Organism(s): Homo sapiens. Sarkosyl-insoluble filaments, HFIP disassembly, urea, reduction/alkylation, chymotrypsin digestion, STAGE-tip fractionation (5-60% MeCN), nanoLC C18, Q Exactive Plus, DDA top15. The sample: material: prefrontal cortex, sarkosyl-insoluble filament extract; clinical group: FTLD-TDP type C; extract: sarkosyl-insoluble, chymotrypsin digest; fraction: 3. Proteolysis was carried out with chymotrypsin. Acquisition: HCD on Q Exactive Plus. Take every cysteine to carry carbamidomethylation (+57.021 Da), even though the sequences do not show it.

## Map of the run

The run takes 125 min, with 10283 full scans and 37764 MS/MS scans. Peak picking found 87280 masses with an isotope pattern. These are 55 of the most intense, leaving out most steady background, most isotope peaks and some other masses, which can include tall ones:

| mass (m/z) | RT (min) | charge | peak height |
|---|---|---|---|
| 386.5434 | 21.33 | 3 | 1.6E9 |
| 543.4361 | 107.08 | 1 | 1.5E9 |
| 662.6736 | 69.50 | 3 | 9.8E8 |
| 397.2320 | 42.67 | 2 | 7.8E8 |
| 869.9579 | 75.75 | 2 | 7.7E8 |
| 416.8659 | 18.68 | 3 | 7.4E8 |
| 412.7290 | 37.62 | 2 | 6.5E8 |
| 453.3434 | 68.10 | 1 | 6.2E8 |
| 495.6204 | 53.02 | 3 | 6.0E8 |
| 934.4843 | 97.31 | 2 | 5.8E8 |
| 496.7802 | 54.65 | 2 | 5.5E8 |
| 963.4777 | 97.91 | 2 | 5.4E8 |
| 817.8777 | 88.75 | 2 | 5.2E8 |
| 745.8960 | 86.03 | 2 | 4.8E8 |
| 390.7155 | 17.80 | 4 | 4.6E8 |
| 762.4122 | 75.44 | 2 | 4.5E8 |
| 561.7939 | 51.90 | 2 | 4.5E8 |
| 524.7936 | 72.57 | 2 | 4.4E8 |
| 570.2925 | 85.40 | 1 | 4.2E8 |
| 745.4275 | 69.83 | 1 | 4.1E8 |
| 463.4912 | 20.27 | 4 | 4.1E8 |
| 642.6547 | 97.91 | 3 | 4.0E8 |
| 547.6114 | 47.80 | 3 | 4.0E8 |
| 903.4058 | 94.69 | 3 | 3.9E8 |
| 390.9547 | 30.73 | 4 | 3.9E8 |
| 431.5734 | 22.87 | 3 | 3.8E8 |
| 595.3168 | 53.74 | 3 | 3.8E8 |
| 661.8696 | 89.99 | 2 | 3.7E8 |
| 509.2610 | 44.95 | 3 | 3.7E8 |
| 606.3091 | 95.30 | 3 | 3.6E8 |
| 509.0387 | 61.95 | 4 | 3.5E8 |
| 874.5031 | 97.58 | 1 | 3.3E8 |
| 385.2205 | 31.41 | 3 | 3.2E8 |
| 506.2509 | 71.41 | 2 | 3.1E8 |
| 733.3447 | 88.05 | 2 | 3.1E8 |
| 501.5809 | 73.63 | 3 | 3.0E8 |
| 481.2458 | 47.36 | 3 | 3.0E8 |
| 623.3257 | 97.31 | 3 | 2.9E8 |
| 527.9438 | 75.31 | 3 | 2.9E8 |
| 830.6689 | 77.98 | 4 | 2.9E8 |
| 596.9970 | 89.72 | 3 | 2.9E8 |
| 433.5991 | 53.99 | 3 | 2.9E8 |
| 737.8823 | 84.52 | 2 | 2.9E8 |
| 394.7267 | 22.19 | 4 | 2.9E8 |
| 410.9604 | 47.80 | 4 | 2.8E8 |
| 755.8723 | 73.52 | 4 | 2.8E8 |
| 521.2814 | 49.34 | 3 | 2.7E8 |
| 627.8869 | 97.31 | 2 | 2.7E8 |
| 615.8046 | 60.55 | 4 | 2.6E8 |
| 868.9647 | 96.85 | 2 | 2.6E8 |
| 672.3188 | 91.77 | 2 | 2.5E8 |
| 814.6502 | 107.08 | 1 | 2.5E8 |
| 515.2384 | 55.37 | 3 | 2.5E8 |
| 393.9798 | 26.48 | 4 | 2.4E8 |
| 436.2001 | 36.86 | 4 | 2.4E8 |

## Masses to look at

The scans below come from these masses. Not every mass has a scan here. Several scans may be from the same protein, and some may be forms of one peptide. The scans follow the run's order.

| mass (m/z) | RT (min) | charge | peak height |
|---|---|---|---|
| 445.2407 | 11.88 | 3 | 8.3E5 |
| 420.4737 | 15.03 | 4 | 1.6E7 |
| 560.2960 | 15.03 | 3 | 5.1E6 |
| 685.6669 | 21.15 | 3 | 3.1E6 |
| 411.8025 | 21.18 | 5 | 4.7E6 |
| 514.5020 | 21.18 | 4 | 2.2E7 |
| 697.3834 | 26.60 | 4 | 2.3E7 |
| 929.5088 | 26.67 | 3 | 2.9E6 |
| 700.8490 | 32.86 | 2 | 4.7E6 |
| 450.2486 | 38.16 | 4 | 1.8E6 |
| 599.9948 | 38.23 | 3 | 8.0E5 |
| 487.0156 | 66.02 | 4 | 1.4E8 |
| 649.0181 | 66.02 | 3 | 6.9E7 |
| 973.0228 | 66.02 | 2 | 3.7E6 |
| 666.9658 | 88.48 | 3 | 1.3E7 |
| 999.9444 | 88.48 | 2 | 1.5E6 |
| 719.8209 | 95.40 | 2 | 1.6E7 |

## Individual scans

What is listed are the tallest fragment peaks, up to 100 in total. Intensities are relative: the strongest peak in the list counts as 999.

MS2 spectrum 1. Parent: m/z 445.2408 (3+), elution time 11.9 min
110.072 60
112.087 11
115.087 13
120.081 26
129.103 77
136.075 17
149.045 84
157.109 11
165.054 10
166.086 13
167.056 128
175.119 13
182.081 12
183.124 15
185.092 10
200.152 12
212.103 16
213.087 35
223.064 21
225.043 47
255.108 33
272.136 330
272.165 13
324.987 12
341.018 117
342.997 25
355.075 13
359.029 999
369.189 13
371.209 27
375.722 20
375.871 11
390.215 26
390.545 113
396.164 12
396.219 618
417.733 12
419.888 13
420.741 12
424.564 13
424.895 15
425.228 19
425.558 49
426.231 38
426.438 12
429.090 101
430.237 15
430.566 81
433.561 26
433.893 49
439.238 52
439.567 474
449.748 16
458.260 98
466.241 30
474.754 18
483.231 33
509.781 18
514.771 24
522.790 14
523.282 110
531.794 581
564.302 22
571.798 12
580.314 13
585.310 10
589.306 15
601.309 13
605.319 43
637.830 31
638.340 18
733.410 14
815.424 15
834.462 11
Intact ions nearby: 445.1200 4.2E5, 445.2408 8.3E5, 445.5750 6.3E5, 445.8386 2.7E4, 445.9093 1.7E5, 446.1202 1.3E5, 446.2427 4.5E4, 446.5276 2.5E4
Peptide call: RDPNTKRSRGF - 99%
Protein: Heterogeneous nuclear ribonucleoprotein A1 (HNRNPA1, P09651) (or a close relative)
Peaks accounted for: {"531.794": "y9++", "439.567": "parent-NH3+++", "272.136": "b2", "523.282": "y9-NH3++", "439.238": "parent-H2O+++", "605.319": "y5-NH3", "426.231": "b7-NH3++", "255.108": "b2-NH3", "483.231": "b4", "466.241": "y4", "120.081": "imm F", "375.722": "y6++", "474.754": "y8-NH3++", "589.306": "y10++", "522.790": "y9-H2O++", "733.410": "y6-NH3", "166.086": "y1", "369.189": "b3", "417.733": "y7-NH3++", "112.087": "imm R-NH3", "834.462": "y7-NH3"}

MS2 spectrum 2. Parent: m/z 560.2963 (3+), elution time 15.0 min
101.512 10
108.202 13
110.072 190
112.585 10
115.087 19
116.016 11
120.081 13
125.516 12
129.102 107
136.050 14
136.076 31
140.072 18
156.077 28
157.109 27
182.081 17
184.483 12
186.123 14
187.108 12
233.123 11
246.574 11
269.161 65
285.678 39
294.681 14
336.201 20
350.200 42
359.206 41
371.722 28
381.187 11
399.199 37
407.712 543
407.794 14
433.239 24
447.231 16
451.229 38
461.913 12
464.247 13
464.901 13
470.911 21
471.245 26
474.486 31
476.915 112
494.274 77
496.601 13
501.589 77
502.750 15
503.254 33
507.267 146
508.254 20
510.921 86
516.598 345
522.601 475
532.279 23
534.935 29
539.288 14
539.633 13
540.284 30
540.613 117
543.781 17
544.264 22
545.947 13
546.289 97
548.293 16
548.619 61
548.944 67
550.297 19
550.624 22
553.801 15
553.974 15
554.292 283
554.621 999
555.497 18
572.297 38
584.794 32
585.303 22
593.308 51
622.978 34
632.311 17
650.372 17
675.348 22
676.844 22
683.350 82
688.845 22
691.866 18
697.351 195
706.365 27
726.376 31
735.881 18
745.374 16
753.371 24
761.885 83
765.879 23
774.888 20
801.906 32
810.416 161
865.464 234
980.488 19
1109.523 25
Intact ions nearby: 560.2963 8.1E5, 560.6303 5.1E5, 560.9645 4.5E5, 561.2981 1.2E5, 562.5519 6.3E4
Peptide call: RAVSREDSQRPGAHL - 99%
Protein: Heterogeneous nuclear ribonucleoprotein A1 (HNRNPA1, P09651) (or a close relative)
Peaks accounted for: {"554.621": "parent-NH3+++", "407.712": "b7++", "554.292": "parent-H2O+++", "865.464": "y8", "697.351": "b13-NH3++", "110.072": "imm H", "761.885": "y14++", "494.274": "y5", "269.161": "y2", "593.308": "b10++", "350.200": "b6++", "285.678": "b5++", "451.229": "b8++", "399.199": "b7-NH3++", "584.794": "b10-NH3++", "726.376": "y13++", "1109.523": "y10", "753.371": "y14-NH3++", "433.239": "y8++", "765.879": "b14-NH3++", "676.844": "y12++", "980.488": "y9", "650.372": "y6", "187.108": "internal-VS"}

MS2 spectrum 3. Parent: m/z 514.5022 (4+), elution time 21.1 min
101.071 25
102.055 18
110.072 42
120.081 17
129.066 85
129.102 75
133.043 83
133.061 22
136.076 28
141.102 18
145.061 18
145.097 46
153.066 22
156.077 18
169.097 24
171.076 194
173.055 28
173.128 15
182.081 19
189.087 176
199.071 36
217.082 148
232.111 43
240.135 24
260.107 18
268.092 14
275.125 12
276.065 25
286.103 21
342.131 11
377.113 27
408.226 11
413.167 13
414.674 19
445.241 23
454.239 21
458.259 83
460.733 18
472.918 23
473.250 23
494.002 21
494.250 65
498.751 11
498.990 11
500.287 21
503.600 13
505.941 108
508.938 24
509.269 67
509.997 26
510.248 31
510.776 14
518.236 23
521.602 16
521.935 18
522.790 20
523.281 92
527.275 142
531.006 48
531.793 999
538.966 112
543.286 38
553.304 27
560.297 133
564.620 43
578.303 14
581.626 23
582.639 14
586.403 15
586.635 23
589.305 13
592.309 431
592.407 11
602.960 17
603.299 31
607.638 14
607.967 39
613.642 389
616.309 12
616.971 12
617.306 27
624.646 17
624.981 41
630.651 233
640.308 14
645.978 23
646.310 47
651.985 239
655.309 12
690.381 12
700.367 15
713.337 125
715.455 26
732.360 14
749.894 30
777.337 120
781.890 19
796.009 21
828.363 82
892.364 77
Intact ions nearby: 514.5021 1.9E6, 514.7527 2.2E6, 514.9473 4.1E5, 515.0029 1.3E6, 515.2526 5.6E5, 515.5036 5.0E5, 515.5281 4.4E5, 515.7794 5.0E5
Peptide call: TDCVVM[Oxidation]RDPNTKRSRGF - 95%
Protein: Heterogeneous nuclear ribonucleoprotein A1 (HNRNPA1, P09651) (or a close relative)
Peaks accounted for: {"531.793": "y9++", "613.642": "y15+++", "651.985": "y16+++", "189.087": "a2", "217.082": "b2", "527.275": "y13+++", "560.297": "y14+++", "523.281": "y9-NH3++", "133.043": "imm C(cam)", "494.250": "y12+++", "232.111": "internal-CV-CO", "199.071": "b2-H2O", "510.248": "parent-NH3++++", "377.113": "b3", "509.997": "parent-H2O++++", "276.065": "internal-DC", "518.236": "internal-VM[Oxidation]RD", "445.241": "y11+++", "522.790": "y9-H2O++", "781.890": "y13-NH3++", "260.107": "internal-CV", "120.081": "imm F", "732.360": "y12-NH3++", "589.305": "y10++"}

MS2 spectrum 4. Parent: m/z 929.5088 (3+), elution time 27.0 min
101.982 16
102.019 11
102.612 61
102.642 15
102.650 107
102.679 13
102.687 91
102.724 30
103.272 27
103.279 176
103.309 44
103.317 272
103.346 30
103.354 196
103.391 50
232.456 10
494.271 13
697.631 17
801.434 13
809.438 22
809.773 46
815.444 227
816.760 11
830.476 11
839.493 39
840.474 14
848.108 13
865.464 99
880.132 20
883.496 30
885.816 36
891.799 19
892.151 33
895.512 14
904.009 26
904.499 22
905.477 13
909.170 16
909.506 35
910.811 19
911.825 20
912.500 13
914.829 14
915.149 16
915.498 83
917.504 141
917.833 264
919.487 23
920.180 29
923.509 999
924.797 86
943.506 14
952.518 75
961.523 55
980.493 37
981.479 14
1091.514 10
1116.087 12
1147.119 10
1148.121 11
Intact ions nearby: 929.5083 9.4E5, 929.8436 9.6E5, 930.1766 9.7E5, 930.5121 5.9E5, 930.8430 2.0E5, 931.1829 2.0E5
Compared with scan 2, this peptide measures about 1107.64 Da heavier. The peaks in common include scan 2's y5, y8 and y9. Moved by the same mass, divided by the ion's charge: that scan's b5++ to 839.493 (b15++ here), b6++ to 904.009 (b16++ here), b7++ to 961.523 (b17++ here), b10++ to 1147.119 (b20++ here).
Peptide call: KVDGRVVEPKRAVSREDSQRPGAHL - 90%
Protein: Heterogeneous nuclear ribonucleoprotein A1 (HNRNPA1, P09651) (or a close relative)
Peaks accounted for: {"923.509": "parent-H2O+++", "815.444": "y22+++", "865.464": "y8", "952.518": "y17++", "961.523": "b17++", "839.493": "b15++", "980.493": "y9", "883.496": "b8", "904.009": "b16++", "895.512": "b16-NH3++", "943.506": "y17-H2O++", "494.271": "y5", "1116.087": "y20++", "830.476": "b15-H2O++", "1091.514": "y10-H2O", "1147.119": "b20++"}

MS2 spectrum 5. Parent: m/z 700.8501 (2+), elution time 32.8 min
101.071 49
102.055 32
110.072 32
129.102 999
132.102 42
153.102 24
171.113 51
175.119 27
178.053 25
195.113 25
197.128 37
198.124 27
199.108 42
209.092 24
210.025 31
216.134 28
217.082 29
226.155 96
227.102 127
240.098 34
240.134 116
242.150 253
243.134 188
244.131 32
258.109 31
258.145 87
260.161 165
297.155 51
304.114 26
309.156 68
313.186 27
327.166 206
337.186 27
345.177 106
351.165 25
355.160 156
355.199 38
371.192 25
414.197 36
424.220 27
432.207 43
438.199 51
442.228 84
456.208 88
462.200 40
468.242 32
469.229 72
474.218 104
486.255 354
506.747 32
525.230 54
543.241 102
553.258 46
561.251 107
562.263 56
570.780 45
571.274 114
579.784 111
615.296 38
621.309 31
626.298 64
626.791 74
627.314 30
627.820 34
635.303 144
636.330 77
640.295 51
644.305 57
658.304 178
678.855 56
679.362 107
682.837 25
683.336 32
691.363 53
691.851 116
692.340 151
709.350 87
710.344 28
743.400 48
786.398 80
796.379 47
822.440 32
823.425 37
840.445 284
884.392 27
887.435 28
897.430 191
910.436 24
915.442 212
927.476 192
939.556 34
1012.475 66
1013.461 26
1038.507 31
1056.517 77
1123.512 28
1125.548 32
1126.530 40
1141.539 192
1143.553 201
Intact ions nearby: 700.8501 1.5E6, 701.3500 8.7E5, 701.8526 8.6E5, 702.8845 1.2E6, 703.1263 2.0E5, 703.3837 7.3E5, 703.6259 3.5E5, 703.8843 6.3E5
Peptide call: [Acetyl]-SKSESPKEPEQL - 99%
Protein: Heterogeneous nuclear ribonucleoprotein A1 (HNRNPA1, P09651) (or a close relative)
Peaks accounted for: {"486.255": "y4", "840.445": "y7", "242.150": "y2-H2O", "915.442": "b8", "327.166": "b3-H2O", "1143.553": "y10", "927.476": "y8", "1141.539": "b10", "897.430": "b8-H2O", "243.134": "y2-NH3", "658.304": "b6", "260.161": "y2", "355.160": "internal-PEQ", "692.340": "parent-NH3++", "635.303": "b11++", "227.102": "internal-EP", "240.134": "b2-H2O", "691.851": "parent-H2O++", "571.274": "b10++", "561.251": "b5", "345.177": "b3", "474.218": "b4", "543.241": "b5-H2O", "226.155": "internal-PK", "456.208": "b4-H2O", "258.145": "b2", "709.350": "internal-PKEPEQ", "442.228": "internal-ESPK", "786.398": "b7", "636.330": "y11++", "1056.517": "y9", "626.791": "b11-NH3++", "469.229": "y4-NH3", "626.298": "b11-H2O++", "562.263": "b10-H2O++", "640.295": "b6-H2O", "101.071": "imm Q", "743.400": "y6", "432.207": "internal-KSES", "132.102": "y1", "199.108": "internal-EP-CO", "1126.530": "y10-NH3", "355.199": "internal-PKE", "615.296": "y5", "823.425": "y7-NH3", "240.098": "internal-EQ-H2O", "627.820": "y11-NH3++", "468.242": "y4-H2O", "102.055": "a1", "1125.548": "y10-H2O", "822.440": "y7-H2O", "506.747": "b9++", "1038.507": "y9-H2O", "258.109": "internal-EQ", "217.082": "internal-SE", "216.134": "internal-KS", "198.124": "internal-KS-H2O", "313.186": "internal-SPK", "337.186": "internal-PKE-H2O", "304.114": "internal-SES", "371.192": "y3-H2O", "209.092": "internal-EP-H2O"}

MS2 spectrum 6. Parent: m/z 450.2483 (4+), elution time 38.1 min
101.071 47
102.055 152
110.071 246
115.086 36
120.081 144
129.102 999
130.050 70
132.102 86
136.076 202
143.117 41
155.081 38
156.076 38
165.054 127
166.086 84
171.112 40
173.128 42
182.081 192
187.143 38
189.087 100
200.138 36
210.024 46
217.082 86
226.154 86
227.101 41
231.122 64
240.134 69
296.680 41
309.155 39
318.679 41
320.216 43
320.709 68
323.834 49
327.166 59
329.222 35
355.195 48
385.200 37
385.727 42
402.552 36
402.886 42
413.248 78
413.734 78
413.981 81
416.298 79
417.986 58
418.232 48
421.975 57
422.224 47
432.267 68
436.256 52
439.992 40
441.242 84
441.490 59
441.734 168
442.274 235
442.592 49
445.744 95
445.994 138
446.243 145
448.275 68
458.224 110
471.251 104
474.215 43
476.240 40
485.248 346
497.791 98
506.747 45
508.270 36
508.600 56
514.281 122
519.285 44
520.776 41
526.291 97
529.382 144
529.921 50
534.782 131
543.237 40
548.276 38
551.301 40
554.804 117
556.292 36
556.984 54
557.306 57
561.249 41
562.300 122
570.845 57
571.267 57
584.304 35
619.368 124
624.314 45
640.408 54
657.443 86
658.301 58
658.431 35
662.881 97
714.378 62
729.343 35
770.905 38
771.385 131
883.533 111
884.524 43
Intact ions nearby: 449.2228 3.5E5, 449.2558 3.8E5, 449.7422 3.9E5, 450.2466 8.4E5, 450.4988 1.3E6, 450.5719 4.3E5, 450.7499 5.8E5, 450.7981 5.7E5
Compared with scan 5, this peptide measures about 397.28 Da heavier. Recurring here: scan 5's b4, b5, b6, b9++, b10++ and y1. Moved by the same mass: scan 5's y2 to 657.443 (y5 here), y4 to 883.533 (y7 here).
Peptide call: [Acetyl]-SKSESPKEPEQLRKL - 99%
Protein: Heterogeneous nuclear ribonucleoprotein A1 (HNRNPA1, P09651) (or a close relative)
Peaks accounted for: {"442.274": "y7++", "102.055": "a1", "446.243": "parent-NH3++++ M+1", "529.382": "y4", "445.994": "parent-NH3++++", "619.368": "y10++", "514.281": "y13+++", "883.533": "y7", "458.224": "b8++", "497.791": "y8-H2O++", "662.881": "y11++", "445.744": "parent-H2O++++", "132.102": "y1", "657.443": "y5", "416.298": "y3", "413.248": "y10+++", "130.050": "b1", "240.134": "b2-H2O", "320.709": "y5-NH3++", "327.166": "b3-H2O", "417.986": "y14++++", "658.301": "b6", "570.845": "y9++", "571.267": "b10++", "640.408": "y5-NH3", "556.984": "y14+++", "355.195": "internal-PKE", "101.071": "imm Q", "506.747": "b9++", "474.215": "b4", "561.249": "b5", "543.237": "b5-H2O", "770.905": "y13++", "556.292": "b14+++", "200.138": "y3-NH3++", "329.222": "y5++"}

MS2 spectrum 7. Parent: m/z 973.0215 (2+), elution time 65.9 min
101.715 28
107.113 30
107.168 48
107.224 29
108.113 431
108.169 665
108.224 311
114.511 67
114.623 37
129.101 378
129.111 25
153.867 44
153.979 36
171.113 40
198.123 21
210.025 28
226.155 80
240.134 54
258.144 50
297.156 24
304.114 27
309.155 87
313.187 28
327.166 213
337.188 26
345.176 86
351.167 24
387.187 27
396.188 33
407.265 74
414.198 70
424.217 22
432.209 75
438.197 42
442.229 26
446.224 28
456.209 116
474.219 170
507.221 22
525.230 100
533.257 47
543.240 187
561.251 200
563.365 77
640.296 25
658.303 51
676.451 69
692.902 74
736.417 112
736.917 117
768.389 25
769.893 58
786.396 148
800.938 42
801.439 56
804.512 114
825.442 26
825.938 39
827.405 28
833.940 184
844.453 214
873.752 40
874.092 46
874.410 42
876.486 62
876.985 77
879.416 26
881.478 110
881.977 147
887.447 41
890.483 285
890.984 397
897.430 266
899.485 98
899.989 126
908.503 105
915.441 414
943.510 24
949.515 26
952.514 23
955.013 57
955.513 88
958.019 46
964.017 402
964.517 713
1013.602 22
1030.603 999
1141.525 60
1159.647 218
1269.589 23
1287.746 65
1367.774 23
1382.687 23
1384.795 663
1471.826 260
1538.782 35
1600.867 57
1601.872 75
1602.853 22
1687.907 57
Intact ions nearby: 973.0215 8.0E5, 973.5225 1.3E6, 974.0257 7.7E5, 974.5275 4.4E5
Against scan 6, this peptide measures about 147.06 Da heavier. Recurring here: scan 6's b4, b5 and b6. Shifted by that mass, divided by the ion's charge: that scan's y3 to 563.365 (y4 here), y4 to 676.451 (y5 here), y5 to 804.512 (y6 here), y7 to 1030.603 (y8 here), y10++ to 692.902 (y11++ here).
Peptide call: [Acetyl]-SKSESPKEPEQLRKLF - 99%
Protein: Heterogeneous nuclear ribonucleoprotein A1 (HNRNPA1, P09651) (or a close relative)
Peaks accounted for: {"1030.603": "y8", "964.517": "parent-NH3++", "1384.795": "y11", "915.441": "b8", "964.017": "parent-H2O++", "890.984": "b15++ M+1", "890.483": "b15++", "897.430": "b8-H2O", "1471.826": "y12", "1159.647": "y9", "844.453": "y14++", "327.166": "b3-H2O", "561.251": "b5", "543.240": "b5-H2O", "833.940": "b14++", "474.219": "b4", "786.396": "b7", "881.977": "b15-NH3++", "899.989": "y15-NH3++", "736.917": "y12++ M+1", "456.209": "b4-H2O", "804.512": "y6", "736.417": "y12++", "881.478": "b15-H2O++", "908.503": "y15++", "345.176": "b3", "226.155": "internal-PK", "563.365": "y4", "1601.872": "y13 M+1", "432.209": "internal-KSES", "692.902": "y11++", "407.265": "y3", "676.451": "y5", "1287.746": "y10", "769.893": "b13++", "1600.867": "y13", "1687.907": "y14", "801.439": "y13++ M+1", "240.134": "b2-H2O", "658.303": "b6", "258.144": "b2", "533.257": "a5", "800.938": "y13++", "887.447": "a8", "1538.782": "b13", "313.187": "internal-SPK", "446.224": "a4", "304.114": "internal-SES", "442.229": "internal-ESPK", "768.389": "b7-H2O", "640.296": "b6-H2O", "1382.687": "b12", "1367.774": "y11-NH3", "1269.589": "b11"}

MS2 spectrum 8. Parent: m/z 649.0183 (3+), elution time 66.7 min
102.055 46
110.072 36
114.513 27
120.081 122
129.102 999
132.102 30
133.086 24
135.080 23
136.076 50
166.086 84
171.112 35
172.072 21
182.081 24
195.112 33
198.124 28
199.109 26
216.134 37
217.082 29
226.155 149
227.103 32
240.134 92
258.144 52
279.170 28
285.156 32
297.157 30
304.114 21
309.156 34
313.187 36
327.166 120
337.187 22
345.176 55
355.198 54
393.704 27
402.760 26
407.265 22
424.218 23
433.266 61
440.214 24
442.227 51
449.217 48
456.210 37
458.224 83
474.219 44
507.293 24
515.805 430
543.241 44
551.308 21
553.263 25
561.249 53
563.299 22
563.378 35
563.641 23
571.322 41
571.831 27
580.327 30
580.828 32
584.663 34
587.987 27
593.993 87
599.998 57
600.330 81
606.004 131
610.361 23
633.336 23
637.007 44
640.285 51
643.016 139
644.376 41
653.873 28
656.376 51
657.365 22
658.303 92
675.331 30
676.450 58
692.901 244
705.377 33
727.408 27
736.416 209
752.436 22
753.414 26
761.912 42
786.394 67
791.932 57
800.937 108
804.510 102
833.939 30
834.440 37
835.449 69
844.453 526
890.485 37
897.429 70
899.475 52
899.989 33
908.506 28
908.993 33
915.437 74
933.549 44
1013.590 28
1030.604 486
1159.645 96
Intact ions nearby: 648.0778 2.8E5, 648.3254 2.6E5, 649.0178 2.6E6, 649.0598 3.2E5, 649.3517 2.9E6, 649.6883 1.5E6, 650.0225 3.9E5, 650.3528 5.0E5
Same neutral mass as scan 7, at another charge. The peaks in common include that scan's y6, y8, y9, y11++, y12++, y13++, y14++ and y15++.
Peptide call: [Acetyl]-SKSESPKEPEQLRKLF - 99%
Protein: Heterogeneous nuclear ribonucleoprotein A1 (HNRNPA1, P09651) (or a close relative)
Peaks accounted for: {"844.453": "y14++", "1030.604": "y8", "515.805": "y8++", "692.901": "y11++", "736.416": "y12++", "226.155": "internal-PK", "643.016": "parent-H2O+++", "606.004": "y15+++", "120.081": "imm F", "327.166": "b3-H2O", "800.937": "y13++", "804.510": "y6", "1159.645": "y9", "240.134": "b2-H2O", "658.303": "b6", "166.086": "y1", "458.224": "b8++", "915.437": "b8", "897.429": "b8-H2O", "835.449": "y14-H2O++", "786.394": "b7", "676.450": "y5", "791.932": "y13-H2O++", "345.176": "b3", "355.198": "internal-PKE", "561.249": "b5", "258.144": "b2", "442.227": "internal-ESPK", "449.217": "b8-H2O++", "102.055": "a1", "543.241": "b5-H2O", "474.219": "b4", "933.549": "y7", "571.322": "y9-H2O++", "644.376": "y10++", "456.210": "b4-H2O", "834.440": "b14++ M+1", "890.485": "b15++", "216.134": "internal-KS", "313.187": "internal-SPK", "899.989": "y15-NH3++", "580.828": "y9++ M+1", "227.103": "internal-EP", "580.327": "y9++", "833.939": "b14++", "217.082": "internal-SE", "198.124": "internal-KS-H2O", "279.170": "y2", "908.506": "y15++", "727.408": "y12-H2O++", "393.704": "b7++", "402.760": "y6++", "199.109": "internal-EP-CO", "507.293": "y8-NH3++", "752.436": "internal-PEQLRK", "337.187": "internal-PKE-H2O", "407.265": "y3", "304.114": "internal-SES"}

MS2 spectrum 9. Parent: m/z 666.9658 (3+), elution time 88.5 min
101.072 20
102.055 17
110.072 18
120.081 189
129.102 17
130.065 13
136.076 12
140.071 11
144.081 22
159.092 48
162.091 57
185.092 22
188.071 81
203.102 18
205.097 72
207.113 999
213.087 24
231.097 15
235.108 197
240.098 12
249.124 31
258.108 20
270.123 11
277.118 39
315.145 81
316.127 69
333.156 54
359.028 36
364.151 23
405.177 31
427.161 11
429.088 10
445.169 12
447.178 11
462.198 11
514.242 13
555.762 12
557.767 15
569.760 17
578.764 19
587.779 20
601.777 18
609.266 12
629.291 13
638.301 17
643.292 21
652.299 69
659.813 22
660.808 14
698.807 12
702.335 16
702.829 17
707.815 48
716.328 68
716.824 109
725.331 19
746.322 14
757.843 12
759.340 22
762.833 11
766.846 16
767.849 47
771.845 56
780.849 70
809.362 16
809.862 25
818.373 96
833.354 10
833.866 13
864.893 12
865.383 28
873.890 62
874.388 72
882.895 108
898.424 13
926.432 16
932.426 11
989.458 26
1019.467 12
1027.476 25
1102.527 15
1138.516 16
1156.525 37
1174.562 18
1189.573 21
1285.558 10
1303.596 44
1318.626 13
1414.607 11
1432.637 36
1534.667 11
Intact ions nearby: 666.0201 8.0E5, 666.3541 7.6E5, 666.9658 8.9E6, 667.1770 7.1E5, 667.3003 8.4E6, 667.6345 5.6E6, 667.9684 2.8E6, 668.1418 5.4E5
Peptide call: SFETTDESLRSHFEQW - 99%
Protein: Heterogeneous nuclear ribonucleoprotein A1 (HNRNPA1, P09651) (or a close relative)
Peaks accounted for: {"207.113": "a2", "235.108": "b2", "120.081": "imm F", "882.895": "y14++", "818.373": "y13++", "315.145": "y2-H2O", "874.388": "y14-NH3++", "205.097": "y1", "316.127": "y2-NH3", "873.890": "y14-H2O++", "333.156": "y2", "159.092": "imm W", "767.849": "y12++", "277.118": "internal-FE", "405.177": "internal-FEQ", "249.124": "internal-FE-CO", "989.458": "y7", "809.862": "y13-NH3++", "213.087": "internal-ET-H2O", "364.151": "b3", "185.092": "internal-TT-H2O", "659.813": "y10++", "759.340": "y12-NH3++", "1189.573": "y9", "258.108": "internal-EQ", "101.072": "imm Q", "110.072": "imm H", "203.102": "internal-TT", "102.055": "imm E", "809.362": "y13-H2O++", "231.097": "internal-ET", "746.322": "y5", "1318.626": "y10", "833.866": "b14++", "445.169": "y3-NH3", "609.266": "y4", "240.098": "internal-EQ-H2O", "462.198": "y3", "833.354": "y6"}

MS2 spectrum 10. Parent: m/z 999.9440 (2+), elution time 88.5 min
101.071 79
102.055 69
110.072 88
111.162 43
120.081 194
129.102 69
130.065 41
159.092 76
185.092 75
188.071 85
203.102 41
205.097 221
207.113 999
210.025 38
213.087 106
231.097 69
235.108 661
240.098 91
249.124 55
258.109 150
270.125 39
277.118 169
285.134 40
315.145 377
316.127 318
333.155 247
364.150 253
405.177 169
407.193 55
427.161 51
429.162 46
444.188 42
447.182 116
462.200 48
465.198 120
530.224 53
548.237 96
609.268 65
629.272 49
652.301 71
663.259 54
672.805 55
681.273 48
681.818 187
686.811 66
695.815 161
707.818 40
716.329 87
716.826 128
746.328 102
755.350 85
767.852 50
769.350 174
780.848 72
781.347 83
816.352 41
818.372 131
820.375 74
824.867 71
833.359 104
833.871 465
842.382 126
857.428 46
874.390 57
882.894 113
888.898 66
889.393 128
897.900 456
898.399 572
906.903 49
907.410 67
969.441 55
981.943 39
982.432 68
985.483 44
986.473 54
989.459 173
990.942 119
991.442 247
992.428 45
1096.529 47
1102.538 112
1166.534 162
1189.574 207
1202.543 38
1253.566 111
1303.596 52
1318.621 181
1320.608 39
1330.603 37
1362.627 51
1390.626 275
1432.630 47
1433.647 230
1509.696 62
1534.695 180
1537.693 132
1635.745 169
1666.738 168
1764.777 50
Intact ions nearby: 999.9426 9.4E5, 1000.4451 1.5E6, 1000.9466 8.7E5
The same neutral mass as scan 9, at another charge and at about the same time. The peaks in common include scan 9's y5, y6, y7, y9, y10, y12++, y13++ and y14++.
Peptide call: SFETTDESLRSHFEQW - 99%
Protein: Heterogeneous nuclear ribonucleoprotein A1 (HNRNPA1, P09651) (or a close relative)
Peaks accounted for: {"207.113": "a2", "235.108": "b2", "898.399": "b15++ M+1", "833.871": "b14++", "897.900": "b15++", "315.145": "y2-H2O", "316.127": "y2-NH3", "1390.626": "b12", "364.150": "b3", "333.155": "y2", "991.442": "parent-H2O++ M+1", "1433.647": "y11", "205.097": "y1", "1189.574": "y9", "120.081": "imm F", "1318.621": "y10", "1534.695": "y12", "769.350": "b13++", "989.459": "y7", "277.118": "internal-FE", "405.177": "internal-FEQ", "1635.745": "y13", "1666.738": "b14", "1166.534": "b10", "695.815": "b12++", "258.109": "internal-EQ", "1537.693": "b13", "818.372": "y13++", "889.393": "b15-NH3++", "465.198": "b4", "990.942": "parent-H2O++", "447.182": "b4-H2O", "882.894": "y14++", "1102.538": "y8", "1253.566": "b11", "213.087": "internal-ET-H2O", "833.359": "y6", "746.328": "y5", "548.237": "b5-H2O", "240.098": "internal-EQ-H2O", "110.072": "imm H", "101.071": "imm Q", "159.092": "imm W", "185.092": "internal-TT-H2O", "824.867": "b14-H2O++", "231.097": "internal-ET", "102.055": "imm E", "888.898": "b15-H2O++", "686.811": "b12-H2O++", "609.268": "y4", "1509.696": "a13", "874.390": "y14-NH3++", "249.124": "internal-FE-CO", "663.259": "b6-H2O", "1362.627": "a12", "767.852": "y12++", "1764.777": "y14", "681.273": "b6", "462.200": "y3", "992.428": "b9-H2O", "444.188": "y3-H2O", "203.102": "internal-TT", "285.134": "internal-HF"}

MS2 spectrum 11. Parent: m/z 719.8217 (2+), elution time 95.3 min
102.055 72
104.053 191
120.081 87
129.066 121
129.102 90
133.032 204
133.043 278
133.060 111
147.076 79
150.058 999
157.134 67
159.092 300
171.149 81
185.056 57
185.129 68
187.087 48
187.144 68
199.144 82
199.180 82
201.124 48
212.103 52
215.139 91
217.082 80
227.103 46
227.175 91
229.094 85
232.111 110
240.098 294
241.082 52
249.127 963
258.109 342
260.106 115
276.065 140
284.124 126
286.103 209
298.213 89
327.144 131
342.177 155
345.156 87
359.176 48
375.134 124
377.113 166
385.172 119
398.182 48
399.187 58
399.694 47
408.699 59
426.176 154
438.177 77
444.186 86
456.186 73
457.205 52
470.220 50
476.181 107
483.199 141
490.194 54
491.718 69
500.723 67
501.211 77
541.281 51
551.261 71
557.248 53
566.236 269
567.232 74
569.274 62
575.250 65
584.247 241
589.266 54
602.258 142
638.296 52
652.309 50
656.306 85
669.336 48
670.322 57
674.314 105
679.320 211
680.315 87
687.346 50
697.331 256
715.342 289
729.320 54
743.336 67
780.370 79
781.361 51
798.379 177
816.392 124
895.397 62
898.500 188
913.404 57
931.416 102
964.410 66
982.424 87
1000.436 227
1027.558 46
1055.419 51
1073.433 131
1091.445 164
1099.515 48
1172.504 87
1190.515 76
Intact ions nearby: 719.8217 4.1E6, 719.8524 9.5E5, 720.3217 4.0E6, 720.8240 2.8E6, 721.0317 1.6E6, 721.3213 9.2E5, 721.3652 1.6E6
Peptide call: EQWGTLTDCVVM - 99%
Protein: Heterogeneous nuclear ribonucleoprotein A1 (HNRNPA1, P09651) (or a close relative)
Peaks accounted for: {"150.058": "y1", "249.127": "y2", "258.109": "b2", "159.092": "imm W", "240.098": "b2-H2O", "715.342": "b6", "133.043": "imm C(cam)", "697.331": "b6-H2O", "584.247": "b5-H2O", "104.053": "imm M", "798.379": "b7-H2O", "377.113": "internal-TDC", "1091.445": "b9", "426.176": "b3-H2O", "602.258": "b5", "483.199": "b4-H2O", "276.065": "internal-DC", "327.144": "internal-WGT-H2O", "1073.433": "b9-H2O", "816.392": "b7", "375.134": "internal-DCV", "260.106": "internal-CV", "232.111": "internal-CV-CO", "476.181": "internal-TDCV", "931.416": "b8", "215.139": "internal-TL", "345.156": "internal-WGT", "1172.504": "b10-H2O", "444.186": "b3", "199.144": "internal-VV", "171.149": "internal-VV-CO", "217.082": "internal-TD", "501.211": "b4", "1190.515": "b10", "102.055": "a1", "187.144": "internal-TL-CO", "913.404": "b8-H2O", "490.194": "internal-LTDC", "241.082": "b2-NH3", "687.346": "a6", "359.176": "internal-CVV"}

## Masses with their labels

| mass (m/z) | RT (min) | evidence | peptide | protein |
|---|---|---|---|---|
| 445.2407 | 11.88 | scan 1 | RDPNTKRSRGF | HNRNPA1 (or a close relative) |
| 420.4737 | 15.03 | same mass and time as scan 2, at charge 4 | RAVSREDSQRPGAHL | HNRNPA1 (or a close relative) |
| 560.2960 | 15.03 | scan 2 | RAVSREDSQRPGAHL | HNRNPA1 (or a close relative) |
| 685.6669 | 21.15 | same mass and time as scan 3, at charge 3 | TDCVVM[Oxidation]RDPNTKRSRGF | HNRNPA1 (or a close relative) |
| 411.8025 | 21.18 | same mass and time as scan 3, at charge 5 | TDCVVM[Oxidation]RDPNTKRSRGF | HNRNPA1 (or a close relative) |
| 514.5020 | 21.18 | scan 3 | TDCVVM[Oxidation]RDPNTKRSRGF | HNRNPA1 (or a close relative) |
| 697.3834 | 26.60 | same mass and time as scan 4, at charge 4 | KVDGRVVEPKRAVSREDSQRPGAHL | HNRNPA1 (or a close relative) |
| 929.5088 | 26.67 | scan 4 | KVDGRVVEPKRAVSREDSQRPGAHL | HNRNPA1 (or a close relative) |
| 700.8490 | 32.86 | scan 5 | [Acetyl]-SKSESPKEPEQL | HNRNPA1 (or a close relative) |
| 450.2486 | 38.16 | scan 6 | [Acetyl]-SKSESPKEPEQLRKL | HNRNPA1 (or a close relative) |
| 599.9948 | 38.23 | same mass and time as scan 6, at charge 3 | [Acetyl]-SKSESPKEPEQLRKL | HNRNPA1 (or a close relative) |
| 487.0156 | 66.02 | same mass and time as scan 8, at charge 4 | [Acetyl]-SKSESPKEPEQLRKLF | HNRNPA1 (or a close relative) |
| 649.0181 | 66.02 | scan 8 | [Acetyl]-SKSESPKEPEQLRKLF | HNRNPA1 (or a close relative) |
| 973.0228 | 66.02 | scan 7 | [Acetyl]-SKSESPKEPEQLRKLF | HNRNPA1 (or a close relative) |
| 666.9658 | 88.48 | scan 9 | SFETTDESLRSHFEQW | HNRNPA1 (or a close relative) |
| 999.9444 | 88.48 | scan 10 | SFETTDESLRSHFEQW | HNRNPA1 (or a close relative) |
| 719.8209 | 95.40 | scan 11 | EQWGTLTDCVVM | HNRNPA1 (or a close relative) |

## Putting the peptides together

- Scans 1, 2, 3, 4, 5, 6, 7, 8, 9, 10 and 11: 9 peptides of Heterogeneous nuclear ribonucleoprotein A1 (HNRNPA1, P09651). These scans cover residues 2-17, 22-57 and 78-102 of its 372 residues. Each could also come from a close relative.